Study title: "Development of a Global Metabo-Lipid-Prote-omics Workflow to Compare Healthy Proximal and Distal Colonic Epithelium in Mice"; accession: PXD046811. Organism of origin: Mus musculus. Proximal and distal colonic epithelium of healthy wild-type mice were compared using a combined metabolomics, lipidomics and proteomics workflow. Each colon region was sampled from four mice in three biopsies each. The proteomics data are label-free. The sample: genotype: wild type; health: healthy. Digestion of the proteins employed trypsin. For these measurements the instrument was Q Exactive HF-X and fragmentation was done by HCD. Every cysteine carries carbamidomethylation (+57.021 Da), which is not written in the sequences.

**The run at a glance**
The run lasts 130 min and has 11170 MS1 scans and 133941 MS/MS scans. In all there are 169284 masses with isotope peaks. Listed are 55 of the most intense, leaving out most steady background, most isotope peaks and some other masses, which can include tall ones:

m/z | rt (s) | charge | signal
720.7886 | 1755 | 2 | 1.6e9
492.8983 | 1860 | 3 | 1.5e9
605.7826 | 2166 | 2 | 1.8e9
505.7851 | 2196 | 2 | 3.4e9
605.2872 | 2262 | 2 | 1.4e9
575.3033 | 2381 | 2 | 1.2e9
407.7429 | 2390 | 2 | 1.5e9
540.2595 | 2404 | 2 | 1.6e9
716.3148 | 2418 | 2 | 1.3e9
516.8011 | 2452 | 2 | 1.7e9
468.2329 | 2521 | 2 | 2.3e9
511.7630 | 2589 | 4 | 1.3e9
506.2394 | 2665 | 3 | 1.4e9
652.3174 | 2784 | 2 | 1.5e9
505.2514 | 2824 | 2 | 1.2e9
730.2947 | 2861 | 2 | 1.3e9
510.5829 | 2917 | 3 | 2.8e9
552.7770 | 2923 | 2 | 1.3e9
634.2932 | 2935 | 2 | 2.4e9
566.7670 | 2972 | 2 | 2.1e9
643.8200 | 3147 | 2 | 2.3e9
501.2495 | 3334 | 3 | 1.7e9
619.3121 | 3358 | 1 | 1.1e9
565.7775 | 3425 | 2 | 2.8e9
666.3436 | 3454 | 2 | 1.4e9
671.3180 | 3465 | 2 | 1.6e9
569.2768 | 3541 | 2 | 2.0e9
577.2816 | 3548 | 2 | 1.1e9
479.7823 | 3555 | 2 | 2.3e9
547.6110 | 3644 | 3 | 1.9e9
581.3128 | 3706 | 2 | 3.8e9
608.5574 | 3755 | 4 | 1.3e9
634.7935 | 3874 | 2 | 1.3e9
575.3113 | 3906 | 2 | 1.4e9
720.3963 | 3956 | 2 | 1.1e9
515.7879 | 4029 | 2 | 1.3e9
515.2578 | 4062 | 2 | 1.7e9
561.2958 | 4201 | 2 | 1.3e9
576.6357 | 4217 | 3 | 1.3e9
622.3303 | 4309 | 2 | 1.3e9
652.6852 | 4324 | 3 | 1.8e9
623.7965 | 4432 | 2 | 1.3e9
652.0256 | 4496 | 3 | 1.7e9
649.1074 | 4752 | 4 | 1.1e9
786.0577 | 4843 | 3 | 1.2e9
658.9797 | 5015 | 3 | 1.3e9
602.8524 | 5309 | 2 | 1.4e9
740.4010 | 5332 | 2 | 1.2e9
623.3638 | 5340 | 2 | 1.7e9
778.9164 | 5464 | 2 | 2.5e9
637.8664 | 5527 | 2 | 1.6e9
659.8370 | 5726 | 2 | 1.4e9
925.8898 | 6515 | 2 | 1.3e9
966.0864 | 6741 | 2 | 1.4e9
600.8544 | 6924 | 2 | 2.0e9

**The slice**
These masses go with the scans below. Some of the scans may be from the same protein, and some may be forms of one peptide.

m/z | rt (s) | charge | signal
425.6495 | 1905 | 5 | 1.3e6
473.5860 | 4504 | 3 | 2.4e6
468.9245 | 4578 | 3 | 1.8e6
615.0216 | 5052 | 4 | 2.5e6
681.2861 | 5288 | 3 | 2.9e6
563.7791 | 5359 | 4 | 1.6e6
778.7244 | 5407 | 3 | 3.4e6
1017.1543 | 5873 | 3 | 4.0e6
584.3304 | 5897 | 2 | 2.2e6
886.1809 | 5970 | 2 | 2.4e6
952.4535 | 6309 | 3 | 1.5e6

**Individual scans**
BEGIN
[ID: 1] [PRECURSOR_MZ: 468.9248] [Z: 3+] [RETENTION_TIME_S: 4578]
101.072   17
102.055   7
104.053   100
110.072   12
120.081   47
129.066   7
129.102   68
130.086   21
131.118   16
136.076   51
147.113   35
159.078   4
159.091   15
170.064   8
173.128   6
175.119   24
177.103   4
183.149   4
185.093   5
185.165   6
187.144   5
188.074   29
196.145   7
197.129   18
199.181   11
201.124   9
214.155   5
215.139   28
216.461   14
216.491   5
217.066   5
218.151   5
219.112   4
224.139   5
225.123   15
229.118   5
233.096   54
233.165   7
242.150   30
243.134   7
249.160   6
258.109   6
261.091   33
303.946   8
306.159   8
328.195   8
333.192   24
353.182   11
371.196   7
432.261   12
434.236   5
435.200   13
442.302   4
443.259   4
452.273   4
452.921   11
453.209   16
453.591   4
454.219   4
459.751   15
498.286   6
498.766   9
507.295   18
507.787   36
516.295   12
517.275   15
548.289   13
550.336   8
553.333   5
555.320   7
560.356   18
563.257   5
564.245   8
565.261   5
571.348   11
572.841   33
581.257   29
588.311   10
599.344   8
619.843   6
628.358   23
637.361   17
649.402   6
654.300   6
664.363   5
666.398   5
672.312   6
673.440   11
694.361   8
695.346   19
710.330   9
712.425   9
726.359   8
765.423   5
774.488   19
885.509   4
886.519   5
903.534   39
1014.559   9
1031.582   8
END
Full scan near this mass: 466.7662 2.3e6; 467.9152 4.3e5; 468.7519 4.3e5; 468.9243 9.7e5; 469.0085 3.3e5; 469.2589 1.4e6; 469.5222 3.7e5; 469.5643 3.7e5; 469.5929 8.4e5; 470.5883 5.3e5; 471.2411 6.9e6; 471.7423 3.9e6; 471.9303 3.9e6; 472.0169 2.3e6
Peak identities: y1+ (147.113); y2+ (333.192); y3+ (432.261); y4+ (560.356); y5+ (673.440); y6+ (774.488); y7+ (903.534); y7++ (452.273); y8+ (1031.582); y8++ (516.295); y9++ (572.841); y10++ (637.361); b2+ (261.091); y1-H2O+ (129.102); y1-NH3+ (130.086); y7-H2O++ (443.259); y8-NH3+ (1014.559); y8-H2O++ (507.295); y8-NH3++ (507.787); y10-H2O++ (628.358); a2+ (233.096); internal TIKV (442.302); Q immonium (101.072); E immonium (102.055); M immonium (104.053); W immonium (159.091)
Top hit: MELQETIKVWK
Assignment confidence: confident, 99%
Close rivals: nothing close
From: NADH dehydrogenase [ubiquinone] 1 alpha subcomplex subunit 6 (Ndufa6, Q9CQZ5)

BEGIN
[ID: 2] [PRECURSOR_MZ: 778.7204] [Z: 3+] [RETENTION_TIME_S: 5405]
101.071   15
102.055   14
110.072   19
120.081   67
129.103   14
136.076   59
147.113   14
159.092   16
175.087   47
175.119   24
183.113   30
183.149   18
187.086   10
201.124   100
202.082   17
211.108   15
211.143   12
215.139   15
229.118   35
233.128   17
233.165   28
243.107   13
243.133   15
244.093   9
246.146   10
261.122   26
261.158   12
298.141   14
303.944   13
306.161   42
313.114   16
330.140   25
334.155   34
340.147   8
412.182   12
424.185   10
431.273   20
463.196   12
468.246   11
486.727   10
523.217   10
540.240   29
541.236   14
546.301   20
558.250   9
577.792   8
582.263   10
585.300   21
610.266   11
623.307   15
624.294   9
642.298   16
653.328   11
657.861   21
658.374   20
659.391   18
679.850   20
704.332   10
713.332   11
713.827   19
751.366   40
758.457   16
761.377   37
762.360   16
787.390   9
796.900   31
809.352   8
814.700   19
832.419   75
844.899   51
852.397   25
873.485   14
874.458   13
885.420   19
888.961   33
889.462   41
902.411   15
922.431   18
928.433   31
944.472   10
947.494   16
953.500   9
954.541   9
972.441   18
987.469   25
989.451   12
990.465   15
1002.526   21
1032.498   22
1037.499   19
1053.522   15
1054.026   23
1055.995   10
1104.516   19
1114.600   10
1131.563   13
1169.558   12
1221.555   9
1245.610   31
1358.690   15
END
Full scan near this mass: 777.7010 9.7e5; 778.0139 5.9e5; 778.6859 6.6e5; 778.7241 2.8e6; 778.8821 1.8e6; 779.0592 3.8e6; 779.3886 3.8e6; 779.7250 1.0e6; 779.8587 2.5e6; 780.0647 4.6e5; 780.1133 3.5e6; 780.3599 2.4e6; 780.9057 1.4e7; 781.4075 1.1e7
Peak identities: y1+ (175.119); y3+ (431.273); y4+ (546.301); y5+ (659.391); y6+ (758.457); y7+ (873.485); y8+ (1002.526); y9+ (1131.563); y10+ (1245.610); y10++ (623.307); y11+ (1358.690); y11++ (679.850); y12++ (761.377); y13++ (796.900); y14++ (832.419); y15++ (888.961); y18++ (1053.522); b2+ (229.118); b5+ (558.250); y16-NH3++ (944.472); b2-H2O+ (211.108); b3-H2O+ (298.141); b4-H2O+ (412.182); b5-H2O+ (540.240); b6-H2O+ (653.328); a1+ (102.055); a2+ (201.124); internal SNQ (330.140); Q immonium (101.071); Y immonium (136.076); y15++ M+1 (889.462); y18++ M+1 (1054.026)
Top hit: EVSNQIAAYLNEEDVLDQKR
Assignment confidence: fairly confident, 90%
Close rivals: nothing close
From: Lactoperoxidase (Lpo, Q5SW46)

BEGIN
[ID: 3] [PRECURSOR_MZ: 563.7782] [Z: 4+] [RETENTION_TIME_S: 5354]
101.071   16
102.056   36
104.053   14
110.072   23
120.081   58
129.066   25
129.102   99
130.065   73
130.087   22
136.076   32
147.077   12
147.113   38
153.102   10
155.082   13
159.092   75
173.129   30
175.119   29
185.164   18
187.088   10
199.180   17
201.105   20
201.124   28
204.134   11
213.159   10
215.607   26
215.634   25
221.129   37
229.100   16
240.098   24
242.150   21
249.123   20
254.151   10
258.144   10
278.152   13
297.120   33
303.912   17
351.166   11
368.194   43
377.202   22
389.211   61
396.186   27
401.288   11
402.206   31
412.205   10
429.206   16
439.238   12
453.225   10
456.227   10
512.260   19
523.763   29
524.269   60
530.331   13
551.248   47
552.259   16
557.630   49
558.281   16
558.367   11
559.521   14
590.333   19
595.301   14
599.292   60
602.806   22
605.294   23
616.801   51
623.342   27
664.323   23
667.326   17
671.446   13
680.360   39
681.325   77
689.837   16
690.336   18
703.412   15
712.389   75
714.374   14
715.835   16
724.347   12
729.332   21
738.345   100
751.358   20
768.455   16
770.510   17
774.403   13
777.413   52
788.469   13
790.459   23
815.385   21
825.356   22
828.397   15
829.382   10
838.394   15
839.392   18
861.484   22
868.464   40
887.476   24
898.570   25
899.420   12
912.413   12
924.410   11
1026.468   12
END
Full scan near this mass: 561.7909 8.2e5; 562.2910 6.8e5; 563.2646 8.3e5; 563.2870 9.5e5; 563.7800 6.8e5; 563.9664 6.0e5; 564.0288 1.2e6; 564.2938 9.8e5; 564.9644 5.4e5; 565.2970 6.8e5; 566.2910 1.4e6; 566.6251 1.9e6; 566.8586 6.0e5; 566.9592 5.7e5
Peak identities: y1+ (147.113); y3+ (377.202); y4+ (524.269); y5+ (623.342); y6+ (680.360); y7+ (777.413); y7++ (389.211); b8++ (523.763); b9++ (616.801); b10++ (681.325); b11++ (738.345); b13++ (815.385); y1-H2O+ (129.102); y1-NH3+ (130.087); y2-H2O+ (258.144); b3-NH3+ (368.194); b11-H2O++ (729.332); prec-NH3++++ (559.521); internal PGV (254.151); E immonium (102.056); F immonium (120.081); W immonium (159.092)
Top hit: IRDGDRFWWENPGVFTEK
Assignment confidence: confident, 99%
Close rivals: nothing close
From: Lactoperoxidase (Lpo, Q5SW46)

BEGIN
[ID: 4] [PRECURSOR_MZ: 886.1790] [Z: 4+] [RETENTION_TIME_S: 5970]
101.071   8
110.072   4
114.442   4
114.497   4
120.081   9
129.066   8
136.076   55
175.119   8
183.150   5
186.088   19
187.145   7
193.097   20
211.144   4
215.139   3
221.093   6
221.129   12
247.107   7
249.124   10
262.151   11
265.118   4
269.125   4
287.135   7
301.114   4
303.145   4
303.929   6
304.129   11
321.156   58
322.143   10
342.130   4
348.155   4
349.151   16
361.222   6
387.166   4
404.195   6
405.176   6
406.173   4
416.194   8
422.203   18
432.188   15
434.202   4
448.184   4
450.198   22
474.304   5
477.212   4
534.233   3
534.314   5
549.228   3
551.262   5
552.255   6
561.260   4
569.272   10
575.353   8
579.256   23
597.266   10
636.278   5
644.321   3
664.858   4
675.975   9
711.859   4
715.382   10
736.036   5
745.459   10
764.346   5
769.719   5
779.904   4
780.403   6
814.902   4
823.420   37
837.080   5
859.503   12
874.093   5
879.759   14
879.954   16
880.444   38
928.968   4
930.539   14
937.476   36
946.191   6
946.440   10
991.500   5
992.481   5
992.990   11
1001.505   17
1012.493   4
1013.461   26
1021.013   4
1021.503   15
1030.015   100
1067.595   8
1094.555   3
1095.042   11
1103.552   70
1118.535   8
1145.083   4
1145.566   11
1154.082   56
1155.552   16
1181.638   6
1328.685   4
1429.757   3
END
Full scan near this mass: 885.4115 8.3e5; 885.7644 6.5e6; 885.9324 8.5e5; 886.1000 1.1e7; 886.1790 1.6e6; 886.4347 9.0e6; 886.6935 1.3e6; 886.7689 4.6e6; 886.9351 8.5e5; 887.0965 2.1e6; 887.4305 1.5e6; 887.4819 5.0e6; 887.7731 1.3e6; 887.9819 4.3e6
Peak identities: no assignments
Top hit: no reliable match

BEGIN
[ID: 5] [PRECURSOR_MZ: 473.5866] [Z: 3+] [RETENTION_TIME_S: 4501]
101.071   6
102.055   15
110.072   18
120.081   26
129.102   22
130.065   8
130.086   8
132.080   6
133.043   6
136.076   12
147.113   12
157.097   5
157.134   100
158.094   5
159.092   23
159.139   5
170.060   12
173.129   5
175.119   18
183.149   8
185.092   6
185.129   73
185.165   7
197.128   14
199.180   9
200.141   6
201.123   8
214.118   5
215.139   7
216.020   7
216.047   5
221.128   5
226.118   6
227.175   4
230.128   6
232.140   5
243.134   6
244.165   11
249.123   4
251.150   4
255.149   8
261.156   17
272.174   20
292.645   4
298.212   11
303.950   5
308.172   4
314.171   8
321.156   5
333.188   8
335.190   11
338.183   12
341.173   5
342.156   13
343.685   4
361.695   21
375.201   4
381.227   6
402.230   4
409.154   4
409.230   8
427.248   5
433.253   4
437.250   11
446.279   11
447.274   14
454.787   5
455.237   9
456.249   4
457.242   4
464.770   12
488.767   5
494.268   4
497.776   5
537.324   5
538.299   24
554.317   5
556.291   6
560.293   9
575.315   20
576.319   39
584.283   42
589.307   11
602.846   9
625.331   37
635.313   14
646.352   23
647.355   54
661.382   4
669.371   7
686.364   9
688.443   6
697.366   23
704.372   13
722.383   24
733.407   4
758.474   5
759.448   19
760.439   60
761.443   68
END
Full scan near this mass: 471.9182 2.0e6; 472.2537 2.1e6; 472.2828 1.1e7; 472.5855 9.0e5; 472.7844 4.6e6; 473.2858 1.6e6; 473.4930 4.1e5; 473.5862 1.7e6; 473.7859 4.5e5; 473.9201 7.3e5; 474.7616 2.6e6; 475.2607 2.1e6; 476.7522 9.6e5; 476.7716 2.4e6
Peak identities: y1+ (175.119); y2+ (338.183); y3+ (437.250); y4+ (538.299); y5+ (625.331); y6+ (722.383); y6++ (361.695); b3+ (342.156); b4+ (455.237); b5+ (584.283); b5++ (292.645); b6+ (697.366); y1-NH3+ (158.094); y2-NH3+ (321.156); y6-H2O+ (704.372); y7-H2O++ (409.230); a4+ (427.248); a5+ (556.291); a6+ (669.371); internal GHL (308.172); E immonium (102.055); H immonium (110.072); F immonium (120.081); Y immonium (136.076)
Top hit: FGHLEIPSTVYR
Assignment confidence: confident, 99%
Close rivals: nothing close
From: Lactoperoxidase (Lpo, Q5SW46)
Apparently also in the isolation window: AILAELTGR (2+, m/z 472.28): b2+ (185.129); y2+ (232.140); b3+ (298.212); y3+ (333.188); y5+ (575.315); y6+ (646.352)

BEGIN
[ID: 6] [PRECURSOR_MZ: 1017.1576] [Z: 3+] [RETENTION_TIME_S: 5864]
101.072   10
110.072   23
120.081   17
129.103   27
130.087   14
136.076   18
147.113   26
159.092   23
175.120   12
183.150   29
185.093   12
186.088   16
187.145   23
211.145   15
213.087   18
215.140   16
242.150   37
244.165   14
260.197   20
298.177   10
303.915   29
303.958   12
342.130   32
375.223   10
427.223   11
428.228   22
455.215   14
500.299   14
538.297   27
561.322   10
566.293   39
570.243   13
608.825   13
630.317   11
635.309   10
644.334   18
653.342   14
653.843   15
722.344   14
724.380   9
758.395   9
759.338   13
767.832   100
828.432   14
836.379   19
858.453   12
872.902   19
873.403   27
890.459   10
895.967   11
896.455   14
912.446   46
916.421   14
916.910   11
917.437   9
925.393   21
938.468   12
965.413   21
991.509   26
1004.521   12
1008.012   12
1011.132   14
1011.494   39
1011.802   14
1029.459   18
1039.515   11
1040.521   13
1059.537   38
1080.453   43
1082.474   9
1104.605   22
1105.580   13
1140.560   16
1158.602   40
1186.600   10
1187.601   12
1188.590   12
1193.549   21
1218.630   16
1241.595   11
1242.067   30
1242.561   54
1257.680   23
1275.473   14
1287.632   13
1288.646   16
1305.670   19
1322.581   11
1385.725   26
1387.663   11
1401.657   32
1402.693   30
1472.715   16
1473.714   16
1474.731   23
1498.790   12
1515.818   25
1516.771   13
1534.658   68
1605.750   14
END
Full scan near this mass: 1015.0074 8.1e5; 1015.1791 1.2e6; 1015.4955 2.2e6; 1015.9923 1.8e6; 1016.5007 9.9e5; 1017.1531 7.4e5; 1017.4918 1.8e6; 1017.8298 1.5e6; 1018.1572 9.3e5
Peak identities: y1+ (147.113); y2+ (260.197); y3+ (375.223); y5+ (635.309); y6+ (722.344); y7+ (836.379); y8+ (965.413); y9+ (1080.453); y10+ (1193.549); y11+ (1322.581); y13+ (1534.658); y13++ (767.832); y15++ (872.902); y16++ (916.421); y25++ (1474.731); b2+ (215.140); b7+ (828.432); b8+ (991.509); b9+ (1104.605); b10+ (1218.630); b11+ (1305.670); b11++ (653.342); b13+ (1515.818); b13++ (758.395); y1-H2O+ (129.103); y1-NH3+ (130.087); b11-NH3+ (1288.646); b11-H2O++ (644.334); b13-NH3+ (1498.790); a2+ (187.145); prec-NH3+++ (1011.494); internal SPL (298.177); internal PDE (342.130); internal LPDE (455.215); internal PDEID (570.243); Q immonium (101.072); Y immonium (136.076); b11++ M+1 (653.843); y15++ M+1 (873.403)
Top hit: TLQKLDEYLNSPLPDEIDENSMEDIK
Assignment confidence: confident, 99%
Close rivals: nothing close
From: Chloride intracellular channel protein 4 (Clic4, Q9QYB1)

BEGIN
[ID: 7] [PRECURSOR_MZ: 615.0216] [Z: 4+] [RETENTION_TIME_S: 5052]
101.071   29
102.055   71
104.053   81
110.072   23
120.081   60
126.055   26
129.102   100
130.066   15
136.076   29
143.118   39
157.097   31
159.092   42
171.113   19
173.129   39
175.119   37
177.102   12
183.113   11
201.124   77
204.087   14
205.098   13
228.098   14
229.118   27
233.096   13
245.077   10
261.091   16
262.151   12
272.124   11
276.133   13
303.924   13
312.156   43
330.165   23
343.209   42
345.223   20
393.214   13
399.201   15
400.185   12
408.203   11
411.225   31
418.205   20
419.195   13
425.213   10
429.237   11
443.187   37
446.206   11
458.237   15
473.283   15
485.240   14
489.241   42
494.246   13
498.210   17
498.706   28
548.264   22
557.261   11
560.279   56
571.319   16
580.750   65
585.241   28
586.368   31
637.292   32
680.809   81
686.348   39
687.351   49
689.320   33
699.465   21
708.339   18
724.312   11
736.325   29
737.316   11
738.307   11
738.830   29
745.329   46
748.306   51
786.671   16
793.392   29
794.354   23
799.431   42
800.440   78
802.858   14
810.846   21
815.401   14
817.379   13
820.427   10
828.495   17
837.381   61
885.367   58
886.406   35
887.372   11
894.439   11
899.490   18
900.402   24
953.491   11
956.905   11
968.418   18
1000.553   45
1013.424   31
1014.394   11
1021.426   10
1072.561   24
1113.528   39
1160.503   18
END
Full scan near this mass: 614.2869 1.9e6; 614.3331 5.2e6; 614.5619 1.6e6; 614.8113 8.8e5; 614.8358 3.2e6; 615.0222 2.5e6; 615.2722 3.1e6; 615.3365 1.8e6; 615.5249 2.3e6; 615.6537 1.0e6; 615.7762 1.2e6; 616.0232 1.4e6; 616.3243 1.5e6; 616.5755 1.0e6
Peak identities: y1+ (175.119); y2+ (262.151); y3+ (425.213); y4+ (585.241); y5+ (748.306); y6+ (885.367); y6++ (443.187); y7+ (1013.424); y8+ (1160.503); y8++ (580.750); y9++ (637.292); y10++ (680.809); y11++ (745.329); y12++ (810.846); y14++ (956.905); y15++ (1021.426); y18+++ (786.671); b2+ (157.097); b6+ (708.339); b7+ (837.381); b7++ (419.195); b8+ (968.418); y7-H2O++ (498.210); y7-NH3++ (498.706); y11-H2O++ (736.325); a2+ (129.102); internal GMKE (446.206); Q immonium (101.071); E immonium (102.055); M immonium (104.053); H immonium (110.072); F immonium (120.081); Y immonium (136.076)
Top hit: VGMKEYEMESLFQHYCYSR
Assignment confidence: confident, 99%
Close rivals: nothing close
From: Xaa-Pro dipeptidase (Pepd, Q11136)
Apparently also in the isolation window: EVTVLDLDPAR (2+, m/z 614.33): b2+ (229.118); b3+ (330.165); y3+ (343.209); b4+ (429.237); y4+ (458.237); y5+ (571.319); y6+ (686.348); y7+ (799.431)

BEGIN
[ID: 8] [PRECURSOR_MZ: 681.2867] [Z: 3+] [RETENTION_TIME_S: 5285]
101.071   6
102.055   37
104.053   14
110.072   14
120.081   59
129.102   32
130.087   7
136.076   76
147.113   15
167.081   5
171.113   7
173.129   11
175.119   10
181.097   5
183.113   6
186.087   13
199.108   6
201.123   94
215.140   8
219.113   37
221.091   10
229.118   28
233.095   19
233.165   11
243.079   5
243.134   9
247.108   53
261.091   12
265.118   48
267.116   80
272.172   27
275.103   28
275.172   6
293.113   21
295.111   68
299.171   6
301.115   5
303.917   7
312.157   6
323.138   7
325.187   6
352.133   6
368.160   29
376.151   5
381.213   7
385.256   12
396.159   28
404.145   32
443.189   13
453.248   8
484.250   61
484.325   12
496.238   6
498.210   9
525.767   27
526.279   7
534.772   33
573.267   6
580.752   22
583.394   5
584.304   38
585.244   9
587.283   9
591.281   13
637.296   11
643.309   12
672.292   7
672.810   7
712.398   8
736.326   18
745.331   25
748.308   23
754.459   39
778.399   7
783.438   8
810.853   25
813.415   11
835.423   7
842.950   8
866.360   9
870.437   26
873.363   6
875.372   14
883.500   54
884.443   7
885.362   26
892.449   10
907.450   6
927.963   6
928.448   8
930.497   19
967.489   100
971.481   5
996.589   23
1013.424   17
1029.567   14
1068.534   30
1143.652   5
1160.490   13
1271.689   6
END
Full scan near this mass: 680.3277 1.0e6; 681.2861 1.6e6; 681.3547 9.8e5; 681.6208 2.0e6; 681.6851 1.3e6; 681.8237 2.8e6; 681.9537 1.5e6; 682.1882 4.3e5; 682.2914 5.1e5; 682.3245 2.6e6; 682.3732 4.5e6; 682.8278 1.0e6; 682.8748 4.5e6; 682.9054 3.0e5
Relative to scan 7, this peptide measures about 415.22 Da lighter. Shared peaks include scan 7's y6+, y6++, y7+, y8+, y8++, y9++, y11++ and y12++. Shifted by that mass: that scan's b6+ to 293.113 (b2+ here).
Peak identities: y1+ (175.119); y4+ (585.244); y5+ (748.308); y6+ (885.362); y6++ (443.189); y7+ (1013.424); y8+ (1160.490); y8++ (580.752); y9++ (637.296); y11++ (745.331); y12++ (810.853); y13++ (875.372); b2+ (293.113); y7-H2O++ (498.210); y10-NH3++ (672.292); y11-H2O++ (736.326); y13-H2O++ (866.360); b2-H2O+ (275.103); b3-H2O+ (404.145); a1+ (102.055); a2+ (265.118); internal LFQH (526.279); Q immonium (101.071); M immonium (104.053); H immonium (110.072); F immonium (120.081); Y immonium (136.076)
Top hit: EYEMESLFQHYCYSR
Assignment confidence: confident, 99%
Close rivals: nothing close
From: Xaa-Pro dipeptidase (Pepd, Q11136)
Apparently also in the isolation window: DLEGENIEIVFAKPPDQK (3+, m/z 681.35): y1+ (147.113); b2+ (229.118); y2+ (275.172); y5+ (584.304); y6+ (712.398); y7+ (783.438); y9+ (1029.567)

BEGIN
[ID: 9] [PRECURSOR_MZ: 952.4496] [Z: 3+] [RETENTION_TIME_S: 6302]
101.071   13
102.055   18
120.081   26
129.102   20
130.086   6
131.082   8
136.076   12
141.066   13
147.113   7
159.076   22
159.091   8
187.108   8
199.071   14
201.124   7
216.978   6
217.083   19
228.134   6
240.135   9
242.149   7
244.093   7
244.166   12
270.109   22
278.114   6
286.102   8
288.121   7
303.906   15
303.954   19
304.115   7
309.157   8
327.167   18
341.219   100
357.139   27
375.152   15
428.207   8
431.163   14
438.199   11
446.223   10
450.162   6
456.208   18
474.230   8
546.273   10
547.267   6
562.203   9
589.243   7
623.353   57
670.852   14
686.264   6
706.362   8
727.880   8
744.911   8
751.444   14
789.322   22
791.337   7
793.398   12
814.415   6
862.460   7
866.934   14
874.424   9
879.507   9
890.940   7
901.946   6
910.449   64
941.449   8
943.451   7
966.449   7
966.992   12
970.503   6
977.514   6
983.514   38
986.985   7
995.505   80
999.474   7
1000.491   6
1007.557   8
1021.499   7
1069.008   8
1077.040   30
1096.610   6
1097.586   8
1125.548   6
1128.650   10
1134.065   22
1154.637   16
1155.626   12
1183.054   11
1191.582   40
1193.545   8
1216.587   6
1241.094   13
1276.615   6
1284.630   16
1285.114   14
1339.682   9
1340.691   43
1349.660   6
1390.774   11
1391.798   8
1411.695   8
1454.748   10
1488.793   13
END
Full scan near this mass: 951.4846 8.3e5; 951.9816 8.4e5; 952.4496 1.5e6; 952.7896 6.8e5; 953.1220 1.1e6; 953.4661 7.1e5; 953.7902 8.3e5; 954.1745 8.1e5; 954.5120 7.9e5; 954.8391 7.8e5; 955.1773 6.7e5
Peak identities: y1+ (147.113); y2+ (244.166); y3+ (341.219); y6+ (623.353); y7+ (751.444); y8+ (879.507); y9+ (1007.557); y10+ (1154.637); y11+ (1340.691); y11++ (670.852); y12+ (1454.748); y12++ (727.880); y13++ (793.398); y14++ (866.934); y15++ (910.449); y16++ (966.992); y17++ (995.505); y18++ (1077.040); y19++ (1134.065); y20++ (1191.582); y21++ (1241.094); y22++ (1284.630); b2+ (159.076); b3+ (288.121); b4+ (375.152); b6+ (589.243); y1-H2O+ (129.102); y1-NH3+ (130.086); y15-NH3++ (901.946); y17-NH3++ (986.985); y19-NH3++ (1125.548); y20-NH3++ (1183.054); b2-H2O+ (141.066); b3-H2O+ (270.109); b4-H2O+ (357.139); b5-H2O+ (456.208); b7-NH3+ (686.264); a2+ (131.082); internal SV (187.108); internal SE-H2O (199.071); internal IS (201.124); internal SE (217.083); internal NY (278.114); internal SES-H2O (286.102); internal SES (304.115); internal DNYG (450.162); Q immonium (101.071); E immonium (102.055); F immonium (120.081); Y immonium (136.076); W immonium (159.091)
Top hit: ASESVDNYGISFMNWFQQKPGQPPK
Assignment confidence: fairly confident, 90%
Close rivals: nothing close
From: Ig kappa chain V-III region PC 2880/PC 1229 (P01654)

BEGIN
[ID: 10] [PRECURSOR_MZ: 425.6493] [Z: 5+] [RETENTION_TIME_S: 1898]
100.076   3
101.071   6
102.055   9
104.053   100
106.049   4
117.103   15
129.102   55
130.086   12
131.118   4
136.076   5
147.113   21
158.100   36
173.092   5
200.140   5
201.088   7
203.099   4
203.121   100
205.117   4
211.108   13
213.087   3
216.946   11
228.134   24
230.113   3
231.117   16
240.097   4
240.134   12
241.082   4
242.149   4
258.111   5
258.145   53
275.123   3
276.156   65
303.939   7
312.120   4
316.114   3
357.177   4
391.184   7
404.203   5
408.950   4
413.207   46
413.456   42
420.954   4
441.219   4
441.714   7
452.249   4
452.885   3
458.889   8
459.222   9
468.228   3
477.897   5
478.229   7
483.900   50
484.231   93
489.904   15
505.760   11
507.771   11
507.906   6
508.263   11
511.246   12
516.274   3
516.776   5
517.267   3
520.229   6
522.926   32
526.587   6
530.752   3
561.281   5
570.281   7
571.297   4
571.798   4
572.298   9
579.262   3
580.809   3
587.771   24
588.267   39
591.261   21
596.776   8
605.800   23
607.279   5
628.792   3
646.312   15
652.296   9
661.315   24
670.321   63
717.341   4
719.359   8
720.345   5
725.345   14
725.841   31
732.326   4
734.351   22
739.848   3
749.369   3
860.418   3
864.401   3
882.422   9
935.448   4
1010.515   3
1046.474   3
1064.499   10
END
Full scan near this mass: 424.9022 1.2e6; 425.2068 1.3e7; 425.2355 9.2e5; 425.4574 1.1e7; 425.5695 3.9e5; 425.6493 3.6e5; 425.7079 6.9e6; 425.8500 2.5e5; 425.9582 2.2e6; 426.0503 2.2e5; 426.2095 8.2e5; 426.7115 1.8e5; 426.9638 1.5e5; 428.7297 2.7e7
Peak identities: no assignments
Top hit: unidentified
A peptide near this m/z would explain some peaks: MVQEAEKYKAEDEK (4+, m/z 425.21): y1+ (147.113); b2+ (231.117); y2+ (276.156); y3+ (391.184); y5+ (591.261); y6+ (719.359); y7+ (882.422); y8+ (1010.515)

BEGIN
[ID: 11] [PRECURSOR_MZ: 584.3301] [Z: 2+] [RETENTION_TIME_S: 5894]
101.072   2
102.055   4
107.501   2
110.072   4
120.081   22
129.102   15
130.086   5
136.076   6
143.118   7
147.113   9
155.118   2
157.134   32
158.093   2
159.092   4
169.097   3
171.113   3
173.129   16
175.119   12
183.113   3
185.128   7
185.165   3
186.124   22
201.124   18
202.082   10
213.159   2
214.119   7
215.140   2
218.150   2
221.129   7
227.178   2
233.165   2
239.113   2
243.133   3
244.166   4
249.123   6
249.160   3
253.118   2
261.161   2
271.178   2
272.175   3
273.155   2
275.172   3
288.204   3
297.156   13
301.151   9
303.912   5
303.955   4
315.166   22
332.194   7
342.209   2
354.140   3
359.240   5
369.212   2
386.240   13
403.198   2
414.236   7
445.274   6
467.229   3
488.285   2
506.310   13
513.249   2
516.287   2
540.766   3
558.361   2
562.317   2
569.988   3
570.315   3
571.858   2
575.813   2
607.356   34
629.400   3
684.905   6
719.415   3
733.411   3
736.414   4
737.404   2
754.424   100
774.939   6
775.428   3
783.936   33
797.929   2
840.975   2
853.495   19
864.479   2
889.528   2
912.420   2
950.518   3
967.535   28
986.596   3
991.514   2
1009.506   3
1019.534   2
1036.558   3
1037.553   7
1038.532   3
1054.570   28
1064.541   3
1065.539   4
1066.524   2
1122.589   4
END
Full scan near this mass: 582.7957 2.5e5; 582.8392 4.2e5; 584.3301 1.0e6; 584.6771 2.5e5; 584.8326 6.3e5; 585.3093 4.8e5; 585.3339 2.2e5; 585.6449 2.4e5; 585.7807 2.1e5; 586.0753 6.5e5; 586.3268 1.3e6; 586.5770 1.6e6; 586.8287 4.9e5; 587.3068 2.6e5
Peak identities: y1+ (175.119); y2+ (288.204); y3+ (359.240); y4+ (506.310); y5+ (607.356); y6+ (754.424); y7+ (853.495); y8+ (967.535); y9+ (1054.570); b2+ (201.124); b3+ (315.166); b4+ (414.236); y1-NH3+ (158.093); y2-NH3+ (271.178); y6-H2O+ (736.414); y6-NH3+ (737.404); y8-NH3+ (950.518); y9-H2O+ (1036.558); b2-H2O+ (183.113); b3-H2O+ (297.156); a2+ (173.129); a4+ (386.240); prec-NH3++ (575.813); internal AL-CO (157.134); internal AL (185.128); internal NV-CO (186.124); internal SN (202.082); internal NV (214.119); internal FT-CO (221.129); internal FT (249.123); internal SNV (301.151); internal FTFA (467.229); F immonium (120.081)
Top hit: ISNVFTFALR
Assignment confidence: confident, 99%
Close rivals: nothing close
From: Lactoperoxidase (Lpo, Q5SW46)

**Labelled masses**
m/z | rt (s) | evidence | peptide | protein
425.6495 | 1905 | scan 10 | unknown | -
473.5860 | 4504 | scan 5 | FGHLEIPSTVYR | Lpo
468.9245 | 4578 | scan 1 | MELQETIKVWK | Ndufa6
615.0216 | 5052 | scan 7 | VGMKEYEMESLFQHYCYSR | Pepd
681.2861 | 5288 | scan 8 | EYEMESLFQHYCYSR | Pepd
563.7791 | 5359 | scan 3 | IRDGDRFWWENPGVFTEK | Lpo
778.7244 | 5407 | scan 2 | EVSNQIAAYLNEEDVLDQKR | Lpo
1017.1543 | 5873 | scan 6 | TLQKLDEYLNSPLPDEIDENSMEDIK | Clic4
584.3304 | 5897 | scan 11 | ISNVFTFALR | Lpo
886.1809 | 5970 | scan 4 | unknown | -
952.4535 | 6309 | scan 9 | ASESVDNYGISFMNWFQQKPGQPPK | Ig kappa chain V-III region PC 2880/PC 1229 (P01654)

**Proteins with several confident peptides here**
- Scans 2, 3, 5 and 11: 4 peptides of Lactoperoxidase (Lpo, Q5SW46). These scans cover residues 192-211, 454-475 and 637-654 of its 710 residues.
- Scans 7 and 8: 2 peptides of Xaa-Pro dipeptidase (Pepd, Q11136). These scans cover residues 215-233 of its 493 residues.